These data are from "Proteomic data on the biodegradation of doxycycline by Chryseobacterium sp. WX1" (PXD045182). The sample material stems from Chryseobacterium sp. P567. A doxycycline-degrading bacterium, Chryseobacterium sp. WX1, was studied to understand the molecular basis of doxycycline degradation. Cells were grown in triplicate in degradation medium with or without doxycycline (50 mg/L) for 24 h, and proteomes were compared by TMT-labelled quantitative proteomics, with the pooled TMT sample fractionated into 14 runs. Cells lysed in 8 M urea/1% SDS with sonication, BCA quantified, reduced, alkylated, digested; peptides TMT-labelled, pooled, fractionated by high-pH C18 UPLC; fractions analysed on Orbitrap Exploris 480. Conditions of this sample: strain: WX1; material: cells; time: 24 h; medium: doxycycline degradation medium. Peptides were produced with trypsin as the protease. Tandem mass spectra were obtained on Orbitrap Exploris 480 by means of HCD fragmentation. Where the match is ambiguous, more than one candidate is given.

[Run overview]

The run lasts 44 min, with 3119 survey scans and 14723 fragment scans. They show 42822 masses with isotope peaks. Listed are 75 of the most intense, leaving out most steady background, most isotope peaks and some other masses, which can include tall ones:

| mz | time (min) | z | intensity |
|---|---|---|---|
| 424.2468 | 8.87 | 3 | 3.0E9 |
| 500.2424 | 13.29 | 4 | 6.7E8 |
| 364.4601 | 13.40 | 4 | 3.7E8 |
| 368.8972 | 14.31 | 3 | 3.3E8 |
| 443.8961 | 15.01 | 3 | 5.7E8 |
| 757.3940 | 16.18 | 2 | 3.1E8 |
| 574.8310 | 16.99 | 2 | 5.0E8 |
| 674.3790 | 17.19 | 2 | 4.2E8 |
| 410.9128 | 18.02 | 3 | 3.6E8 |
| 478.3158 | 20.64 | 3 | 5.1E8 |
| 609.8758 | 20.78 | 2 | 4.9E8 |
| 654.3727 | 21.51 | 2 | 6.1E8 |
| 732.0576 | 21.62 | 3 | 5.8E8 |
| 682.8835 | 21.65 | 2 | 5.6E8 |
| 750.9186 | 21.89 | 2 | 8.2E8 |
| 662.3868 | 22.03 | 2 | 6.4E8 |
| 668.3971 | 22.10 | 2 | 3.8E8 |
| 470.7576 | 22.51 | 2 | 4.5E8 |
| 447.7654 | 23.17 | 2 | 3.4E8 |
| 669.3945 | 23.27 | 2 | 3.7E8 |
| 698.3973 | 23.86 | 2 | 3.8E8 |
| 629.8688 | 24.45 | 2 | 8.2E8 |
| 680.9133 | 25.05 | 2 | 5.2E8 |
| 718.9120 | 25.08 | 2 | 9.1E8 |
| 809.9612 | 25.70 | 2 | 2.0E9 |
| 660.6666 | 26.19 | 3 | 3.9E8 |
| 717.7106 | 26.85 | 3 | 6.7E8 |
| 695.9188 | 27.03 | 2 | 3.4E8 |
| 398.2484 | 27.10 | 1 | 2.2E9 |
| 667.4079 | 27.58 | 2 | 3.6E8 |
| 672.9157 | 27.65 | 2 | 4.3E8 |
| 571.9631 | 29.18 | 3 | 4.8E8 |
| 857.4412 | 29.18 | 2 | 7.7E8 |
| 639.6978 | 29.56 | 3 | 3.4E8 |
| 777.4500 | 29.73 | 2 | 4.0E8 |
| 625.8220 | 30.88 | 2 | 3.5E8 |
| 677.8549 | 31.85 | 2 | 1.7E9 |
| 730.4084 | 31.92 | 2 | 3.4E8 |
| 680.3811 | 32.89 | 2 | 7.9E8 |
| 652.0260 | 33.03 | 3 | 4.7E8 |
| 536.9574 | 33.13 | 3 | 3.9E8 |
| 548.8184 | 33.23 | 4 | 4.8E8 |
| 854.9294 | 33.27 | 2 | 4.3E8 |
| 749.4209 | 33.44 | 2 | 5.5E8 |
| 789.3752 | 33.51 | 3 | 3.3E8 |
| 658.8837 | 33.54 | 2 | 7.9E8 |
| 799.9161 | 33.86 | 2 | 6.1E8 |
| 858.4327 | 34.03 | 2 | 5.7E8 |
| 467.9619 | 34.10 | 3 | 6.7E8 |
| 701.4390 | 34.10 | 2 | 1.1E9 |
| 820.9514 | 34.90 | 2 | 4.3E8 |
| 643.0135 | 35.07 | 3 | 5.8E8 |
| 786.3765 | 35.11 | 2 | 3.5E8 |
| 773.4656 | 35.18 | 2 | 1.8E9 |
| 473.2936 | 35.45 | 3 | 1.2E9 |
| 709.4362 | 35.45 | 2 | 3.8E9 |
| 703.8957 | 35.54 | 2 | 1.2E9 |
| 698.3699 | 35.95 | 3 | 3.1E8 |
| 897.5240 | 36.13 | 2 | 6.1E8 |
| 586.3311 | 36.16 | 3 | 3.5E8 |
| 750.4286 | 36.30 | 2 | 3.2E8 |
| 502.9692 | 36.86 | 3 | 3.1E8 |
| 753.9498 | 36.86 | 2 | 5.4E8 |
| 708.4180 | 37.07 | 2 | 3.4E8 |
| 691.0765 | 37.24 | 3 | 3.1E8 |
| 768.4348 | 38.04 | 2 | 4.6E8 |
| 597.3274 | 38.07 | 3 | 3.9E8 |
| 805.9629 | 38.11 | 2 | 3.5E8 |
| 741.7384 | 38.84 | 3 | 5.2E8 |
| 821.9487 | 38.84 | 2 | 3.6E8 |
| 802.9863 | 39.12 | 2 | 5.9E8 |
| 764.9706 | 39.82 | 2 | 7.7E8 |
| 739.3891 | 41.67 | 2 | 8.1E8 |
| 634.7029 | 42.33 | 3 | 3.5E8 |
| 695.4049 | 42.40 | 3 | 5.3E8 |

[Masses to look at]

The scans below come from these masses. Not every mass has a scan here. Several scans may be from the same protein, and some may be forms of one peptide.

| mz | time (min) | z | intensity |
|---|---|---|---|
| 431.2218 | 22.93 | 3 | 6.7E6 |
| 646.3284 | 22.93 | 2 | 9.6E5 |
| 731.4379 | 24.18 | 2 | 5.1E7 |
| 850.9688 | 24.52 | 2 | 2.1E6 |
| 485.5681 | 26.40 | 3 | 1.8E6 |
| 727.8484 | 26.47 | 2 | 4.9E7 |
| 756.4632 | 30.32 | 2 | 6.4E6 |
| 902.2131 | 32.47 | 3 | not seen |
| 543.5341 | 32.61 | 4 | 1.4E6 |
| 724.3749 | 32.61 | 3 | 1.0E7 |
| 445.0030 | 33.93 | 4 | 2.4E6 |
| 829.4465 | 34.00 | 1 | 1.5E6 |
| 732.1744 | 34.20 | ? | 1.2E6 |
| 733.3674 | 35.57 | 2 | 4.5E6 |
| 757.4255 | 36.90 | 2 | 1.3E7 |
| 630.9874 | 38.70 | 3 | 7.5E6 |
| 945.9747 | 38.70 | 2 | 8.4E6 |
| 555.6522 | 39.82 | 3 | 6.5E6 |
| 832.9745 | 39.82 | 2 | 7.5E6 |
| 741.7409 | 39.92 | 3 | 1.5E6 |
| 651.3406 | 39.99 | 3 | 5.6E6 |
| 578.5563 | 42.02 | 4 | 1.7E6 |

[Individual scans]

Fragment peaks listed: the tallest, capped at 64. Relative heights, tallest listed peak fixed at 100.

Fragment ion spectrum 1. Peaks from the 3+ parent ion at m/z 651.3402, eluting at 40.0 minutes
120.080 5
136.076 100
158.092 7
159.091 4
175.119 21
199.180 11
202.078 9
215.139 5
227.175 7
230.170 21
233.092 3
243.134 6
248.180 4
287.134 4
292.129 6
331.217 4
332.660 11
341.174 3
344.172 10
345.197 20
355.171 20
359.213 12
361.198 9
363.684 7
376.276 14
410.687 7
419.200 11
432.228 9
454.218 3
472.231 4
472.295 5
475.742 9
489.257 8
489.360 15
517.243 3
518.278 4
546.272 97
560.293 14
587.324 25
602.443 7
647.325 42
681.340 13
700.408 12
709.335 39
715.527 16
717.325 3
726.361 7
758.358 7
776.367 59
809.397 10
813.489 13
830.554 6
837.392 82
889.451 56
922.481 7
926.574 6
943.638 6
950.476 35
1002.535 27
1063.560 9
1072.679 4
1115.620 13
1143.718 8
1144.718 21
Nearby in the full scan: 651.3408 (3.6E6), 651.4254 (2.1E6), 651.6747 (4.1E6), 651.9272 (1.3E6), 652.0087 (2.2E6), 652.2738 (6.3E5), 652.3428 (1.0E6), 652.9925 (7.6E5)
Interpreted peaks: 175.119 (y1) | 361.198 (y2) | 489.257 (y3) | 560.293 (y4) | 647.325 (y5) | 776.367 (y6) | 889.451 (y7) | 1002.535 (y8) | 1115.620 (y9) | 345.197 (b1) | 432.228 (b2) | 546.272 (b3) | 709.335 (b4) | 837.392 (b5) | 950.476 (b6) | 1063.560 (b7) | 158.092 (y1-NH3) | 344.172 (y2-NH3) | 472.231 (y3-NH3) | 758.358 (y6-H2O) | 518.278 (a3) | 681.340 (a4) | 809.397 (a5) | 922.481 (a6) | 199.180 (int(LL-CO)) | 215.139 (int(LE-CO)) | 227.175 (int(LL)) | 243.134 (int(LE)) | 287.134 (int(SAQ)) | 292.129 (int(YQ)) | 136.076 (immonium Y) | 159.091 (immonium W) | 230.170 (whole tag)
ID: (tmt)-N(deam)SNYQLLLESAQWR, probability 0.99
Source protein: Tail-specific protease (EU348_19075, A0A411DS04, Chryseobacterium indologenes)

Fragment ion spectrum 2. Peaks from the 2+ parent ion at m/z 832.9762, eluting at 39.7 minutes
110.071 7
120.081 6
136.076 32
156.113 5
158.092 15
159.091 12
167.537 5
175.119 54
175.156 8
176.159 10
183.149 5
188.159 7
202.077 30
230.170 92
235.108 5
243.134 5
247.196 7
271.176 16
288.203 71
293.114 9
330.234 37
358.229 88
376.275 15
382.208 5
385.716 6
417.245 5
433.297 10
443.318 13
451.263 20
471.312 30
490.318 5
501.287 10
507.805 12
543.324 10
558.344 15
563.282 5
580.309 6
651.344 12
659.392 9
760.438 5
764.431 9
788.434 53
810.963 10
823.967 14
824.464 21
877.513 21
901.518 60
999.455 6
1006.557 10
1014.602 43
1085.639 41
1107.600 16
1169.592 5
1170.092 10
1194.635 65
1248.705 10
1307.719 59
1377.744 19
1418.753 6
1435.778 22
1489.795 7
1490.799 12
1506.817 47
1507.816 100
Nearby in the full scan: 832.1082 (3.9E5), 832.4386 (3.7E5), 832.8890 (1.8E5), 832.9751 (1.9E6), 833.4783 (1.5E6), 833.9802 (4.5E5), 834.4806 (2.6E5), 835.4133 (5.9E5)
Interpreted peaks: 175.119 (y1) | 288.203 (y2) | 417.245 (y3) | 580.309 (y4) | 651.344 (y5) | 764.431 (y6) | 877.513 (y7) | 1006.557 (y8) | 1107.600 (y9) | 1194.635 (y10) | 1307.719 (y11) | 358.229 (b1) | 471.312 (b2) | 558.344 (b3) | 659.392 (b4) | 788.434 (b5) | 901.518 (b6) | 1014.602 (b7) | 1085.639 (b8) | 1248.705 (b9) | 1377.744 (b10) | 158.092 (y1-NH3) | 271.176 (y2-NH3) | 563.282 (y4-NH3) | 330.234 (a1) | 443.318 (a2) | 760.438 (a5) | 823.967 (precursor-H2O^2) | 824.464 (precursor-NH3^2) | 235.108 (int(AY)) | 243.134 (int(EL)) | 293.114 (int(YE)) | 136.076 (immonium Y) | 230.170 (whole tag)
ID: (tmt)-QISTELLAYELR, probability 0.99
Source protein: tRNA modification GTPase MnmE (mnmE, A0A411DKM1, Chryseobacterium indologenes)

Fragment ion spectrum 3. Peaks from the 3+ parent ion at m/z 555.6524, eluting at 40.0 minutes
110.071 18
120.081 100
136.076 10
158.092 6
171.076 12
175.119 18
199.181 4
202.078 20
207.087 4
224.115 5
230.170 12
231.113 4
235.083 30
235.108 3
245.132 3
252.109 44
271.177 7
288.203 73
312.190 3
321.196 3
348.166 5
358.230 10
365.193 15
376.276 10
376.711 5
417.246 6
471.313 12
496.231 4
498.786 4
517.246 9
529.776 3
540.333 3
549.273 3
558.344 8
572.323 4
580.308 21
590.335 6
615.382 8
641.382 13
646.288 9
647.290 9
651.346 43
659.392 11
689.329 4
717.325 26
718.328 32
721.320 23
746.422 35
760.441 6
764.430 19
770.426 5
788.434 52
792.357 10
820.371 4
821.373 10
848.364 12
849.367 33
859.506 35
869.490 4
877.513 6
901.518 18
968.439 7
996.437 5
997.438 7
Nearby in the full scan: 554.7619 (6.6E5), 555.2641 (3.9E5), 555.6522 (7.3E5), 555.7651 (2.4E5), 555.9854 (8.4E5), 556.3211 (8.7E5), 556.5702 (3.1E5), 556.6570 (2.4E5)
Same neutral mass as scan 2, at another charge and at about the same time. Recurring here: that scan's b6, y1, y2, y3, y4, y5, y6 and y7.
Interpreted peaks: 175.119 (y1) | 288.203 (y2) | 417.246 (y3) | 580.308 (y4) | 651.346 (y5) | 764.430 (y6) | 877.513 (y7) | 358.230 (b1) | 471.313 (b2) | 558.344 (b3) | 659.392 (b4) | 788.434 (b5) | 901.518 (b6) | 158.092 (y1-NH3) | 271.177 (y2-NH3) | 746.422 (y6-H2O) | 859.506 (y7-H2O) | 540.333 (b3-H2O) | 641.382 (b4-H2O) | 770.426 (b5-H2O) | 760.441 (a5) | 235.108 (int(AY)) | 136.076 (immonium Y) | 230.170 (whole tag)
ID: (tmt)-QISTELLAYELR, probability 0.99
Source protein: tRNA modification GTPase MnmE (mnmE, A0A411DKM1, Chryseobacterium indologenes)

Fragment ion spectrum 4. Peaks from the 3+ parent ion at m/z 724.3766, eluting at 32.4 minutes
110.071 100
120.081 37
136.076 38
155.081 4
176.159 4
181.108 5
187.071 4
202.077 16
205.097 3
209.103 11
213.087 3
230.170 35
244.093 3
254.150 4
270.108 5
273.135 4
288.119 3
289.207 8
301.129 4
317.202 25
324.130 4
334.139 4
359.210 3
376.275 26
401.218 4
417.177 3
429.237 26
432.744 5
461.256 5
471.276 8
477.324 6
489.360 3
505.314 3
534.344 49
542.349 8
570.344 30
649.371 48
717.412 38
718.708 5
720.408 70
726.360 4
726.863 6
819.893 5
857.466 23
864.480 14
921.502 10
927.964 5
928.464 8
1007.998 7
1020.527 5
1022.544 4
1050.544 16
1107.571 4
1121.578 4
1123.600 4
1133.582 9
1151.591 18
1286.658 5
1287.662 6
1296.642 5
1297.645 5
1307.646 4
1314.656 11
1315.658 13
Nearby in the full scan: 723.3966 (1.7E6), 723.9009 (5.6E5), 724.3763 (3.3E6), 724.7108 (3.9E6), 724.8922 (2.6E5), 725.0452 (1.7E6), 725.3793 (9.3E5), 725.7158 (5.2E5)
Interpreted peaks: 376.275 (y1) | 477.324 (y2) | 534.344 (y3) | 649.371 (y4) | 720.408 (y5) | 857.466 (y6) | 429.237 (y6^2) | 1020.527 (y7) | 1121.578 (y8) | 1307.646 (y10) | 927.964 (y15^2) | 317.202 (b1) | 471.276 (b3) | 570.344 (b4) | 717.412 (b5) | 864.480 (b6) | 921.502 (b7) | 1050.544 (b8) | 1151.591 (b9) | 1314.656 (b10) | 726.360 (b11^2) | 1133.582 (b9-H2O) | 1296.642 (b10-H2O) | 289.207 (a1) | 542.349 (a4) | 1022.544 (a8) | 1123.600 (a9) | 1286.658 (a10) | 718.708 (precursor-NH3^3) | 155.081 (int(PG)) | 181.108 (int(HA-CO)) | 187.071 (int(GQ(deam))) | 205.097 (int(FG)) | 209.103 (int(HA)) | 244.093 (int(AN(deam)G)) | 254.150 (int(PGV)) | 270.108 (int(GQ(deam)T-H2O)) | 273.135 (int(YH-CO)) | 288.119 (int(GQ(deam)T)) | 301.129 (int(YH)) | 324.130 (int(HAN(deam))) | 334.139 (int(FGQ(deam))) | 401.218 (int(PGVF)) | 110.071 (immonium H) | 120.081 (immonium F) | 136.076 (immonium Y) | 230.170 (whole tag) | 726.863 (b11^2 M+1) | 928.464 (y15^2 M+1) | 1287.662 (a10 M+1) | 1297.645 (b10-H2O M+1) | 1315.658 (b10 M+1)
ID: (tmt)-SPGVFFGQ(deam)TYHAN(deam)GTK(tmt), probability 0.99
Source protein: DNA-directed RNA polymerase subunit beta (rpoB, A0A411DI75, Chryseobacterium indologenes)

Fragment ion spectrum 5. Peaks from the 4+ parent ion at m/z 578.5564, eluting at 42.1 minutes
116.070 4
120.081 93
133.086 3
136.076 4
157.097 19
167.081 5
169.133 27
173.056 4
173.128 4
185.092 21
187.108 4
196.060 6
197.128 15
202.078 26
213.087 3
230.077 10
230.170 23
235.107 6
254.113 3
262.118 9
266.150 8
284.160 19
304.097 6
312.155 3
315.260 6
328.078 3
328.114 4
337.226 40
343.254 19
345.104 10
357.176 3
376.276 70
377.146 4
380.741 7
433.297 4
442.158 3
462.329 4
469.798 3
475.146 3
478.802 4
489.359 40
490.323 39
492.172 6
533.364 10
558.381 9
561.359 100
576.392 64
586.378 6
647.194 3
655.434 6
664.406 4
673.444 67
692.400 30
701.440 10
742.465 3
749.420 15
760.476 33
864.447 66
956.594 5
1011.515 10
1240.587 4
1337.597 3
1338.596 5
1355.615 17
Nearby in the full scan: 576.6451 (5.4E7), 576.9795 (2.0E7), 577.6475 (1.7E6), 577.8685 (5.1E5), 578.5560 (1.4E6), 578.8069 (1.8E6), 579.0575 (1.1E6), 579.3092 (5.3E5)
Interpreted peaks: 376.276 (y1) | 489.359 (y2) | 576.392 (y3) | 673.444 (y4) | 337.226 (y4^2) | 760.476 (y5) | 380.741 (y5^2) | 956.594 (y7) | 478.802 (y7^2) | 343.254 (b1) | 490.323 (b2) | 561.359 (b3) | 692.400 (b4) | 749.420 (b5) | 864.447 (b6) | 1011.515 (b7) | 1240.587 (b9) | 1355.615 (b10) | 558.381 (y3-H2O) | 655.434 (y4-H2O) | 742.465 (y5-H2O) | 469.798 (y7-H2O^2) | 1337.597 (b10-H2O) | 1338.596 (b10-NH3) | 315.260 (a1) | 462.329 (a2) | 533.364 (a3) | 664.406 (a4) | 157.097 (int(SP-CO)) | 167.081 (int(SP-H2O)) | 169.133 (int(PV-CO)) | 173.056 (int(GD)) | 185.092 (int(SP)) | 187.108 (int(VS)) | 197.128 (int(PV)) | 213.087 (int(DP)) | 230.077 (int(ND)) | 262.118 (int(FN)) | 266.150 (int(PVS-H2O)) | 284.160 (int(PVS)) | 304.097 (int(MGD)) | 312.155 (int(DPV)) | 328.114 (int(DDP)) | 345.104 (int(NDD)) | 377.146 (int(DFN)) | 442.158 (int(NDDP)) | 492.172 (int(DFND)) | 120.081 (immonium F) | 230.170 (whole tag)
ID: (tmt)-LFAMGDFNDDPVSPSLK(tmt), probability 0.99
Source protein: Endonuclease (EU348_17625, A0A411DRA8, Chryseobacterium indologenes)

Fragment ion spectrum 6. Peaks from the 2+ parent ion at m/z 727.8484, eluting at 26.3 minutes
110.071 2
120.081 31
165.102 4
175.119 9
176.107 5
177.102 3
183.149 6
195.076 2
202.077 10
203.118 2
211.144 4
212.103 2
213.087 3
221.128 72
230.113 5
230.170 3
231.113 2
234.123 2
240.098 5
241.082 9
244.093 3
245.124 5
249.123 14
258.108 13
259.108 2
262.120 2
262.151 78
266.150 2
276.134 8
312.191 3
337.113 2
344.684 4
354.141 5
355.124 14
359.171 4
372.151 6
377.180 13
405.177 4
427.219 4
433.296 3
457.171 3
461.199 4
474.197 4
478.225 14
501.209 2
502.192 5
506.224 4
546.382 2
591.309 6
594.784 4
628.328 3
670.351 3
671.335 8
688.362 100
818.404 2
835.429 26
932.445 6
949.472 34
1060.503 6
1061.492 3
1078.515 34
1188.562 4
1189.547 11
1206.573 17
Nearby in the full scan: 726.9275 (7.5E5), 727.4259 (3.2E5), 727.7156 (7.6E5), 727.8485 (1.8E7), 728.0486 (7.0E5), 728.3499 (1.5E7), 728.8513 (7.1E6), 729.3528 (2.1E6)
Interpreted peaks: 175.119 (y1) | 262.151 (y2) | 478.225 (y4) | 591.309 (y5) | 688.362 (y6) | 344.684 (y6^2) | 835.429 (y7) | 949.472 (y8) | 1206.573 (y10) | 249.123 (b2) | 377.180 (b3) | 506.224 (b4) | 1078.515 (b9) | 245.124 (y2-NH3) | 461.199 (y4-NH3) | 670.351 (y6-H2O) | 671.335 (y6-NH3) | 818.404 (y7-NH3) | 932.445 (y8-NH3) | 1188.562 (y10-H2O) | 1189.547 (y10-NH3) | 594.784 (y10-H2O^2) | 231.113 (b2-H2O) | 359.171 (b3-H2O) | 1060.503 (b9-H2O) | 1061.492 (b9-NH3) | 221.128 (a2) | 183.149 (int(PI-CO)) | 211.144 (int(PI)) | 230.113 (int(QE-CO)) | 234.123 (int(NF-CO)) | 240.098 (int(QE-H2O)) | 244.093 (int(EN)) | 258.108 (int(QE)) | 262.120 (int(NF)) | 276.134 (int(FQ)) | 312.191 (int(PIT)) | 354.141 (int(QEN-H2O)) | 372.151 (int(QEN)) | 405.177 (int(FQE)) | 427.219 (int(PITD)) | 120.081 (immonium F)
ID: TFQENFPITDSR, probability 0.99
Source protein: DNA-directed RNA polymerase subunit beta (rpoB, A0A411DI75, Chryseobacterium indologenes)

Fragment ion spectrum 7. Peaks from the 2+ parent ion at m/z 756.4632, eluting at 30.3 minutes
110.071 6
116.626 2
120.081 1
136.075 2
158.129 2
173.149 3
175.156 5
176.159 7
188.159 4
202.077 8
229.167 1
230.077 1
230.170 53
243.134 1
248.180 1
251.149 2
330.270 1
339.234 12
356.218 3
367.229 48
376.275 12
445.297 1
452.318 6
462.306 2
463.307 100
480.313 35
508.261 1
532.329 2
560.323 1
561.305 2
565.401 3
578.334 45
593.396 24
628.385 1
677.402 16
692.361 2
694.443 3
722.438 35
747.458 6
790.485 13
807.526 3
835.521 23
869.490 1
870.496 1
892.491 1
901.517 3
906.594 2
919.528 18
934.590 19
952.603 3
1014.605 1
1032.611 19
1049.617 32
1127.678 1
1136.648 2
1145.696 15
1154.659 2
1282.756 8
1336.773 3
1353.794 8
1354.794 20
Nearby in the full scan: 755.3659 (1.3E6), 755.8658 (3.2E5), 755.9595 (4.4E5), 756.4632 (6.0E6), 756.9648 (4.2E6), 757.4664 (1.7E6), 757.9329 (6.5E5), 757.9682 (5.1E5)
Interpreted peaks: 376.275 (y1) | 463.307 (y2) | 578.334 (y3) | 677.402 (y4) | 790.485 (y5) | 919.528 (y6) | 1032.611 (y7) | 1145.696 (y8) | 367.229 (b1) | 480.313 (b2) | 593.396 (b3) | 722.438 (b4) | 835.521 (b5) | 934.590 (b6) | 1049.617 (b7) | 1136.648 (b8) | 445.297 (y2-H2O) | 560.323 (y3-H2O) | 561.305 (y3-NH3) | 901.517 (y6-H2O) | 1014.605 (y7-H2O) | 1127.678 (y8-H2O) | 462.306 (b2-H2O) | 339.234 (a1) | 452.318 (a2) | 565.401 (a3) | 694.443 (a4) | 807.526 (a5) | 906.594 (a6) | 747.458 (precursor-H2O^2) | 243.134 (int(IE)) | 356.218 (int(LIE)) | 110.071 (immonium H) | 230.170 (whole tag)
ID: (tmt)-HLIELVN(deam)SK(tmt), probability 0.99
Source protein: DNA-directed RNA polymerase subunit beta (rpoB, A0A411DI75, Chryseobacterium indologenes)

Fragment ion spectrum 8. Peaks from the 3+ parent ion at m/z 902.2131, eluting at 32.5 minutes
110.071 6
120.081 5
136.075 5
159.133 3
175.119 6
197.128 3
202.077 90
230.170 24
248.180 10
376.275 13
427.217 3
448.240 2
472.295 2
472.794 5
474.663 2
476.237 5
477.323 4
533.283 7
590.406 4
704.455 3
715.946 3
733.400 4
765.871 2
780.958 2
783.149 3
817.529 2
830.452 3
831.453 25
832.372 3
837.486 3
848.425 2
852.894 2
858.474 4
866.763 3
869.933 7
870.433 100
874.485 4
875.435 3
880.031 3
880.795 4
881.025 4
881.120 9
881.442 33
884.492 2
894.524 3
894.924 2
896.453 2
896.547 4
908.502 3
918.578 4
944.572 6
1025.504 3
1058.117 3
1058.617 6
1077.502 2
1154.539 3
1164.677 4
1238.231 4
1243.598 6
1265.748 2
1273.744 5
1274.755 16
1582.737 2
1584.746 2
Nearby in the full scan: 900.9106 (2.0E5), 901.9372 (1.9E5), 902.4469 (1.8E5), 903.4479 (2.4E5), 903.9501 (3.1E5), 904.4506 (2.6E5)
Interpreted peaks: 376.275 (y1) | 477.323 (y2) | 590.406 (y3) | 704.455 (y4) | 817.529 (y5) | 918.578 (y6) | 1274.755 (y9) | 881.025 (y11^2) | 944.572 (b4) | 472.794 (b4^2) | 715.946 (b6^2) | 837.486 (b8^2) | 1058.117 (b12^2) | 896.547 (precursor-NH3^3) | 230.170 (whole tag) | 1058.617 (b12^2 M+1)
ID: (tmt)-EK(tmt)LDK(tmt)EENITLNITK(tmt), probability 0.90
Source protein: Tail-specific protease (EU348_19075, A0A411DS04, Chryseobacterium indologenes)

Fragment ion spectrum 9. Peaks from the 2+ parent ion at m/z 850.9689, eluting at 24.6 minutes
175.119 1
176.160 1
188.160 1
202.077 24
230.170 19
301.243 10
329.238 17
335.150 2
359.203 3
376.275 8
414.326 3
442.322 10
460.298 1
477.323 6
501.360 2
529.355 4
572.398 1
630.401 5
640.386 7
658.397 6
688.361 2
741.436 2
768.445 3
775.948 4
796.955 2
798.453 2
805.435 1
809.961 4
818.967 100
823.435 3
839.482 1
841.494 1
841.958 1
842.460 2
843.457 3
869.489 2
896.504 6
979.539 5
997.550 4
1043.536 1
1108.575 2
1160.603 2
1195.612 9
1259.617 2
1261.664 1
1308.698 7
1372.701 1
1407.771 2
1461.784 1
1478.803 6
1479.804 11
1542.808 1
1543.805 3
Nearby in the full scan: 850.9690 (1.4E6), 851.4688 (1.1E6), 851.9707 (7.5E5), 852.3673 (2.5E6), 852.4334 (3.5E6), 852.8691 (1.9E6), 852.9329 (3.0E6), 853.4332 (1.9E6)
Interpreted peaks: 376.275 (y1) | 477.323 (y2) | 640.386 (y3) | 768.445 (y4) | 839.482 (y5) | 896.504 (y6) | 1043.536 (y7) | 1259.617 (y9) | 1372.701 (y10) | 329.238 (b1) | 442.322 (b2) | 529.355 (b3) | 658.397 (b4) | 805.435 (b5) | 460.298 (y2-NH3) | 979.539 (y7-CH4SO) | 1108.575 (y8-CH4SO) | 1195.612 (y9-CH4SO) | 1308.698 (y10-CH4SO) | 741.436 (b5-CH4SO) | 798.453 (b6-CH4SO) | 869.489 (b7-CH4SO) | 997.550 (b8-CH4SO) | 1261.664 (b10-CH4SO) | 301.243 (a1) | 414.326 (a2) | 501.360 (a3) | 630.401 (a4) | 818.967 (precursor-CH4SO^2) | 841.958 (precursor-H2O^2) | 842.460 (precursor-NH3^2) | 230.170 (whole tag)
ID: (tmt)-VISEM(ox)GAQYTK(tmt), probability 0.99
Source protein: Endonuclease (EU348_17625, A0A411DRA8, Chryseobacterium indologenes)

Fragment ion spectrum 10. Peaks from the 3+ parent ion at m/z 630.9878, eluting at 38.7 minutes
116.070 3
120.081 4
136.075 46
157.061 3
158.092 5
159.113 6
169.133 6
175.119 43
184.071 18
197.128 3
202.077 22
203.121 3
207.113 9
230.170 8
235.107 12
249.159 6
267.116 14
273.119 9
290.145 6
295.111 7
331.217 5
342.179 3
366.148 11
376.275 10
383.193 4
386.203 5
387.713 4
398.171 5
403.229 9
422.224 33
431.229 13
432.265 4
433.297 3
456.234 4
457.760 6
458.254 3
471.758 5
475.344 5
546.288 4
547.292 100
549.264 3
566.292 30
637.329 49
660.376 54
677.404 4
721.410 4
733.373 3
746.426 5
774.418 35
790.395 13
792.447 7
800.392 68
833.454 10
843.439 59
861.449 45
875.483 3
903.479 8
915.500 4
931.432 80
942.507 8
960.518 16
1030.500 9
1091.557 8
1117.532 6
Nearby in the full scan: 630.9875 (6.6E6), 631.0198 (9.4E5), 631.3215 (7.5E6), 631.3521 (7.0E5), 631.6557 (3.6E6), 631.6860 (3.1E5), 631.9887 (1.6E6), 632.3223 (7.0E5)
Interpreted peaks: 175.119 (y1) | 290.145 (y2) | 403.229 (y3) | 566.292 (y4) | 637.329 (y5) | 800.392 (y6) | 931.432 (y7) | 1030.500 (y8) | 1117.532 (y9) | 331.217 (b1) | 432.265 (b2) | 547.292 (b3) | 660.376 (b4) | 774.418 (b5) | 861.449 (b6) | 960.518 (b7) | 1091.557 (b8) | 158.092 (y1-NH3) | 273.119 (y2-NH3) | 386.203 (y3-NH3) | 549.264 (y4-NH3) | 843.439 (b6-H2O) | 942.507 (b7-H2O) | 746.426 (a5) | 833.454 (a6) | 207.113 (int(YA-CO)) | 235.107 (int(YA)) | 267.116 (int(MY-CO)) | 295.111 (int(MY)) | 366.148 (int(MYA)) | 398.171 (int(YAY)) | 136.075 (immonium Y) | 230.170 (whole tag)
ID: (tmt)-TTDINSVMYAYIDR, probability 0.99
Source protein: DNA-directed RNA polymerase subunit beta (rpoB, A0A411DI75, Chryseobacterium indologenes)

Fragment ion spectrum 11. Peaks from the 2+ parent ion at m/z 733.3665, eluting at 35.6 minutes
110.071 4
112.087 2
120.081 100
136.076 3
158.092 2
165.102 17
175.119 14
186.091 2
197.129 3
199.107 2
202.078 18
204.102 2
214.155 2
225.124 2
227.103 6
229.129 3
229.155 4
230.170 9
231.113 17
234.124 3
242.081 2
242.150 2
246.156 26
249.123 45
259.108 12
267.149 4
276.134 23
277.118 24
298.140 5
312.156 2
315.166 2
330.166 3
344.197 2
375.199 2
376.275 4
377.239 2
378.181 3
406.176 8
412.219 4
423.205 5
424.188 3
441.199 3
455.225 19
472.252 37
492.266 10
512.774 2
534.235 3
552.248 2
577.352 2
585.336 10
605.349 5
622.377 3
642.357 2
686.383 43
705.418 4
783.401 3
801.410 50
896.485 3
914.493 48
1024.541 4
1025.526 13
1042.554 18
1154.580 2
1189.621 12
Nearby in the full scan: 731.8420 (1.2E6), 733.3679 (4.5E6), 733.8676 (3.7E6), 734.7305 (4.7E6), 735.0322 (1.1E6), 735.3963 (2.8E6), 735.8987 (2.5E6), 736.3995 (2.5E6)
Interpreted peaks: 175.119 (y1) | 246.156 (y2) | 375.199 (y3) | 472.252 (y4) | 585.336 (y5) | 686.383 (y6) | 801.410 (y7) | 914.493 (y8) | 1042.554 (y9) | 1189.621 (y10) | 277.118 (b2) | 424.188 (b3) | 552.248 (b4) | 158.092 (y1-NH3) | 229.129 (y2-NH3) | 455.225 (y4-NH3) | 783.401 (y7-H2O) | 896.485 (y8-H2O) | 1024.541 (y9-H2O) | 1025.526 (y9-NH3) | 512.774 (y9-H2O^2) | 259.108 (b2-H2O) | 406.176 (b3-H2O) | 534.235 (b4-H2O) | 249.123 (a2) | 199.107 (int(PE-CO)) | 214.155 (int(QL-CO)) | 227.103 (int(PE)) | 242.150 (int(QL)) | 276.134 (int(FQ)) | 298.140 (int(PEA)) | 312.156 (int(LDT-H2O)) | 330.166 (int(LDT)) | 423.205 (int(FFQ)) | 112.087 (immonium R-NH3) | 120.081 (immonium F)
ID: EFFQLDTLPEAR, probability 0.99
Source protein: DNA-directed RNA polymerase subunit beta (rpoB, A0A411DI75, Chryseobacterium indologenes)

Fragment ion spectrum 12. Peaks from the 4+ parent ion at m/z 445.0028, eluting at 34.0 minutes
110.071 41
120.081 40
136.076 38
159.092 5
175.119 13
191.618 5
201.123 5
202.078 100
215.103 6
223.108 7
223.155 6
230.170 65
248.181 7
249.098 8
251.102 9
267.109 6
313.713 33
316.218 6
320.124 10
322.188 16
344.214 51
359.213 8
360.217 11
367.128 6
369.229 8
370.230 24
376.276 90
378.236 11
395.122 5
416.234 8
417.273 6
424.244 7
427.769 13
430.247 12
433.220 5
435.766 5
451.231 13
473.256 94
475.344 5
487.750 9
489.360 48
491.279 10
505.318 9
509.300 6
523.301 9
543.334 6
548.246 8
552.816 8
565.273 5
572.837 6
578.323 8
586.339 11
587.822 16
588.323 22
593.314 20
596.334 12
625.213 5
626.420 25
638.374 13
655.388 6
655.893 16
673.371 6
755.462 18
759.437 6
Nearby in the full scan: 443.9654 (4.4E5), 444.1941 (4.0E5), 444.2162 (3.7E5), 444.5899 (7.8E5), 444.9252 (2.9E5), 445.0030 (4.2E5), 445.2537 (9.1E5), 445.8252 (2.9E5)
Interpreted peaks: 376.276 (y1) | 489.360 (y2) | 626.420 (y3) | 313.713 (y3^2) | 755.462 (y4) | 378.236 (y4^2) | 427.769 (y5^2) | 509.300 (y6^2) | 552.816 (y7^2) | 596.334 (y8^2) | 344.214 (b1) | 473.256 (b2) | 586.339 (b3) | 673.371 (b4) | 369.229 (y4-H2O^2) | 587.822 (y8-NH3^2) | 316.218 (a1) | 201.123 (int(LS)) | 223.108 (int(SY-CO)) | 249.098 (int(EH-H2O)) | 251.102 (int(SY)) | 267.109 (int(EH)) | 110.071 (immonium H) | 136.076 (immonium Y) | 230.170 (whole tag) | 588.323 (y8-NH3^2 M+1)
ID: (tmt)-NELSSYVEHLK(tmt), probability 0.99
Source protein: tRNA modification GTPase MnmE (mnmE, A0A411DKM1, Chryseobacterium indologenes)

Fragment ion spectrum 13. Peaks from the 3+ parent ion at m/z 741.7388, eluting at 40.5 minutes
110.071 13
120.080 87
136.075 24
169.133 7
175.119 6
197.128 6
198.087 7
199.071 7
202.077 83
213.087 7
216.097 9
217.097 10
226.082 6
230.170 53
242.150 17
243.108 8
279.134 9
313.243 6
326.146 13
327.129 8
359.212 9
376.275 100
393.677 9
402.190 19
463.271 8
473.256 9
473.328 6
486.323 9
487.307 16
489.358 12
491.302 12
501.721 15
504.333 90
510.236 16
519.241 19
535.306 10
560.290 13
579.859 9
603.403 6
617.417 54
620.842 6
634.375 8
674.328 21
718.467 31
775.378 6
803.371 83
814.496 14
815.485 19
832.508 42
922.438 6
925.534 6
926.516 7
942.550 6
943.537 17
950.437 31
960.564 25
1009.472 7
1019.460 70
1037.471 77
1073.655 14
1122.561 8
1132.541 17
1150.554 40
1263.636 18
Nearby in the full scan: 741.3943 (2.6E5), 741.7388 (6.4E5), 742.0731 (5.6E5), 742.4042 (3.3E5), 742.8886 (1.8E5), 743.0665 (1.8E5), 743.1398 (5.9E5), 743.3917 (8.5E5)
Interpreted peaks: 376.275 (y1) | 504.333 (y2) | 617.417 (y3) | 718.467 (y4) | 832.508 (y5) | 960.564 (y6) | 1073.655 (y7) | 359.212 (b1) | 473.256 (b2) | 560.290 (b3) | 674.328 (b4) | 803.371 (b5) | 950.437 (b6) | 1037.471 (b7) | 1150.554 (b8) | 1263.636 (b9) | 486.323 (y2-H2O) | 487.307 (y2-NH3) | 814.496 (y5-H2O) | 815.485 (y5-NH3) | 942.550 (y6-H2O) | 943.537 (y6-NH3) | 1019.460 (b7-H2O) | 1132.541 (b8-H2O) | 775.378 (a5) | 1009.472 (a7) | 1122.561 (a8) | 198.087 (int(NT-H2O)) | 216.097 (int(NT)) | 242.150 (int(IQ)) | 243.108 (int(QN)) | 120.080 (immonium F) | 230.170 (whole tag)
ID: (tmt)-ENSNEFSIIQNTLQK(tmt), probability 0.99
Source protein: DNA-directed RNA polymerase subunit beta (rpoB, A0A411DI75, Chryseobacterium indologenes)

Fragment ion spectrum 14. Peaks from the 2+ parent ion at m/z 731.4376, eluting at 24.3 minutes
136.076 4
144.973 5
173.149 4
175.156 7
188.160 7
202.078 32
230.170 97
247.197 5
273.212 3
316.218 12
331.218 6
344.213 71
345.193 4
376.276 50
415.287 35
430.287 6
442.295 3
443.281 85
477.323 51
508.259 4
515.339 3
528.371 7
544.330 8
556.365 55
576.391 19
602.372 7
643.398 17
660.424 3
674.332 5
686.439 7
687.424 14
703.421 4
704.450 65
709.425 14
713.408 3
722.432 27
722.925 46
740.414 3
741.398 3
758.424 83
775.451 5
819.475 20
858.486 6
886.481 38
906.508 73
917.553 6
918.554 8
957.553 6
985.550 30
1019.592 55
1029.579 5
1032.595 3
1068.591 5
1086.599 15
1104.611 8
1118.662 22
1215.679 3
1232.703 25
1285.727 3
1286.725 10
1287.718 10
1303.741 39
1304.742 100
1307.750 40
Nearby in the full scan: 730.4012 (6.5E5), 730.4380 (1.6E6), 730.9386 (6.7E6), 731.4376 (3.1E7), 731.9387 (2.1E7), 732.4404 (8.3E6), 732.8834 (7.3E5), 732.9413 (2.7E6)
Interpreted peaks: 376.276 (y1) | 477.323 (y2) | 576.391 (y3) | 704.450 (y4) | 819.475 (y5) | 906.508 (y6) | 1019.592 (y7) | 1118.662 (y8) | 344.213 (b1) | 443.281 (b2) | 556.365 (b3) | 643.398 (b4) | 758.424 (b5) | 886.481 (b6) | 985.550 (b7) | 1086.599 (b8) | 686.439 (y4-H2O) | 687.424 (y4-NH3) | 740.414 (b5-H2O) | 741.398 (b5-NH3) | 1068.591 (b8-H2O) | 316.218 (a1) | 415.287 (a2) | 528.371 (a3) | 858.486 (a6) | 957.553 (a7) | 722.432 (precursor-H2O^2) | 722.925 (precursor-NH3^2) | 230.170 (whole tag)
ID: (tmt)-NVISDQVTK(tmt), probability 0.99
Source protein: Endonuclease (EU348_17625, A0A411DRA8, Chryseobacterium indologenes)

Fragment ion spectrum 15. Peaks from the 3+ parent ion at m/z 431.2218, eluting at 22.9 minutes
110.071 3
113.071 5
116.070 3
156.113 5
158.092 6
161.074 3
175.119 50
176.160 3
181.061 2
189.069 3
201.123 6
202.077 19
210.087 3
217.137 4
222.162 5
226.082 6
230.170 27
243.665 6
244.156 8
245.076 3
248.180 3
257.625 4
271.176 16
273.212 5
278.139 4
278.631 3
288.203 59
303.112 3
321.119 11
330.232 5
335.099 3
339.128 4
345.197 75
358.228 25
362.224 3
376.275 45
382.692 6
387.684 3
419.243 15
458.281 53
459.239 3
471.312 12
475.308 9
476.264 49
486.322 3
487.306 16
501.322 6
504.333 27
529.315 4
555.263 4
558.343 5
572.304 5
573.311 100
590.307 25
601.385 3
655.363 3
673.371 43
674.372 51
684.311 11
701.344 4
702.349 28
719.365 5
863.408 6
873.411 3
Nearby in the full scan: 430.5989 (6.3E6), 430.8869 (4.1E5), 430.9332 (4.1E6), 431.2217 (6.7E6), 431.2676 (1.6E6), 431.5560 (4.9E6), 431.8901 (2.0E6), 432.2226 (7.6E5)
Interpreted peaks: 175.119 (y1) | 288.203 (y2) | 419.243 (y3) | 476.264 (y4) | 590.307 (y5) | 345.197 (b1) | 458.281 (b2) | 573.311 (b3) | 702.349 (b4) | 873.411 (b6) | 158.092 (y1-NH3) | 271.176 (y2-NH3) | 459.239 (y4-NH3) | 701.344 (y6-H2O) | 161.074 (int(GM-CO)) | 189.069 (int(GM)) | 245.076 (int(DE)) | 303.112 (int(NGM)) | 230.170 (whole tag)
ID: (tmt)-DLDENGMIR, probability 0.99
Source protein: DNA-directed RNA polymerase subunit beta (rpoB, A0A411DI75, Chryseobacterium indologenes)

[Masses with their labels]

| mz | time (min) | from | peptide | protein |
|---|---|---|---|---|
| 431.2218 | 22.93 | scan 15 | (tmt)-DLDENGMIR | rpoB |
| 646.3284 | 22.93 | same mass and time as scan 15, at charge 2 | (tmt)-DLDENGMIR | rpoB |
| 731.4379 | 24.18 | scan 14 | (tmt)-NVISDQVTK(tmt) | Endonuclease (A0A411DRA8) |
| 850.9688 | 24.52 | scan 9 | (tmt)-VISEM(ox)GAQYTK(tmt) | Endonuclease (A0A411DRA8) |
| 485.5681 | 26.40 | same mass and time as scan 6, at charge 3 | TFQENFPITDSR | rpoB |
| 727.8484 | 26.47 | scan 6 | TFQENFPITDSR | rpoB |
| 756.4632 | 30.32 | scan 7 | (tmt)-HLIELVN(deam)SK(tmt) | rpoB |
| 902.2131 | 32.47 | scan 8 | (tmt)-EK(tmt)LDK(tmt)EENITLNITK(tmt) | Tail-specific protease (A0A411DS04) |
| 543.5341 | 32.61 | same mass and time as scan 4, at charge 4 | (tmt)-SPGVFFGQ(deam)TYHAN(deam)GTK(tmt) | rpoB |
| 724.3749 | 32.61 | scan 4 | (tmt)-SPGVFFGQ(deam)TYHAN(deam)GTK(tmt) | rpoB |
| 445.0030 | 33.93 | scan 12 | (tmt)-NELSSYVEHLK(tmt) | mnmE |
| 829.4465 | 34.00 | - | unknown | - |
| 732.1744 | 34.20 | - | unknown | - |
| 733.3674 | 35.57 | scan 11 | EFFQLDTLPEAR | rpoB |
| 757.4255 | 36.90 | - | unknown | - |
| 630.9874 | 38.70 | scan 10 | (tmt)-TTDINSVMYAYIDR | rpoB |
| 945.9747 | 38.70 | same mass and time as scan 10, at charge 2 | (tmt)-TTDINSVMYAYIDR | rpoB |
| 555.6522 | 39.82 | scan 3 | (tmt)-QISTELLAYELR | mnmE |
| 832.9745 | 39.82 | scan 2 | (tmt)-QISTELLAYELR | mnmE |
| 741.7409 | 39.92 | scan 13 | (tmt)-ENSNEFSIIQNTLQK(tmt) | rpoB |
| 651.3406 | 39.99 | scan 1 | (tmt)-N(deam)SNYQLLLESAQWR | Tail-specific protease (A0A411DS04) |
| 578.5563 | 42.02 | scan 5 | (tmt)-LFAMGDFNDDPVSPSLK(tmt) | Endonuclease (A0A411DRA8) |

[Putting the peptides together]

- Scans 1 and 8: 2 peptides of Tail-specific protease (EU348_19075, A0A411DS04, Chryseobacterium indologenes). These scans cover residues 607-635 of its 709 residues.
- Scans 2, 3 and 12: 2 peptides of tRNA modification GTPase MnmE (mnmE, A0A411DKM1, Chryseobacterium indologenes). These scans cover residues 376-386 and 420-431 of its 461 residues.
- Scans 4, 6, 7, 10, 11, 13 and 15: 7 peptides of DNA-directed RNA polymerase subunit beta (rpoB, A0A411DI75, Chryseobacterium indologenes). These scans cover residues 38-49, 57-68, 154-169, 186-199, 302-316, 394-402 and 832-840 of its 1273 residues.
- Scans 5, 9 and 14: 3 peptides of Endonuclease (EU348_17625, A0A411DRA8, Chryseobacterium indologenes). These scans cover residues 123-133, 269-285 and 335-343 of its 396 residues.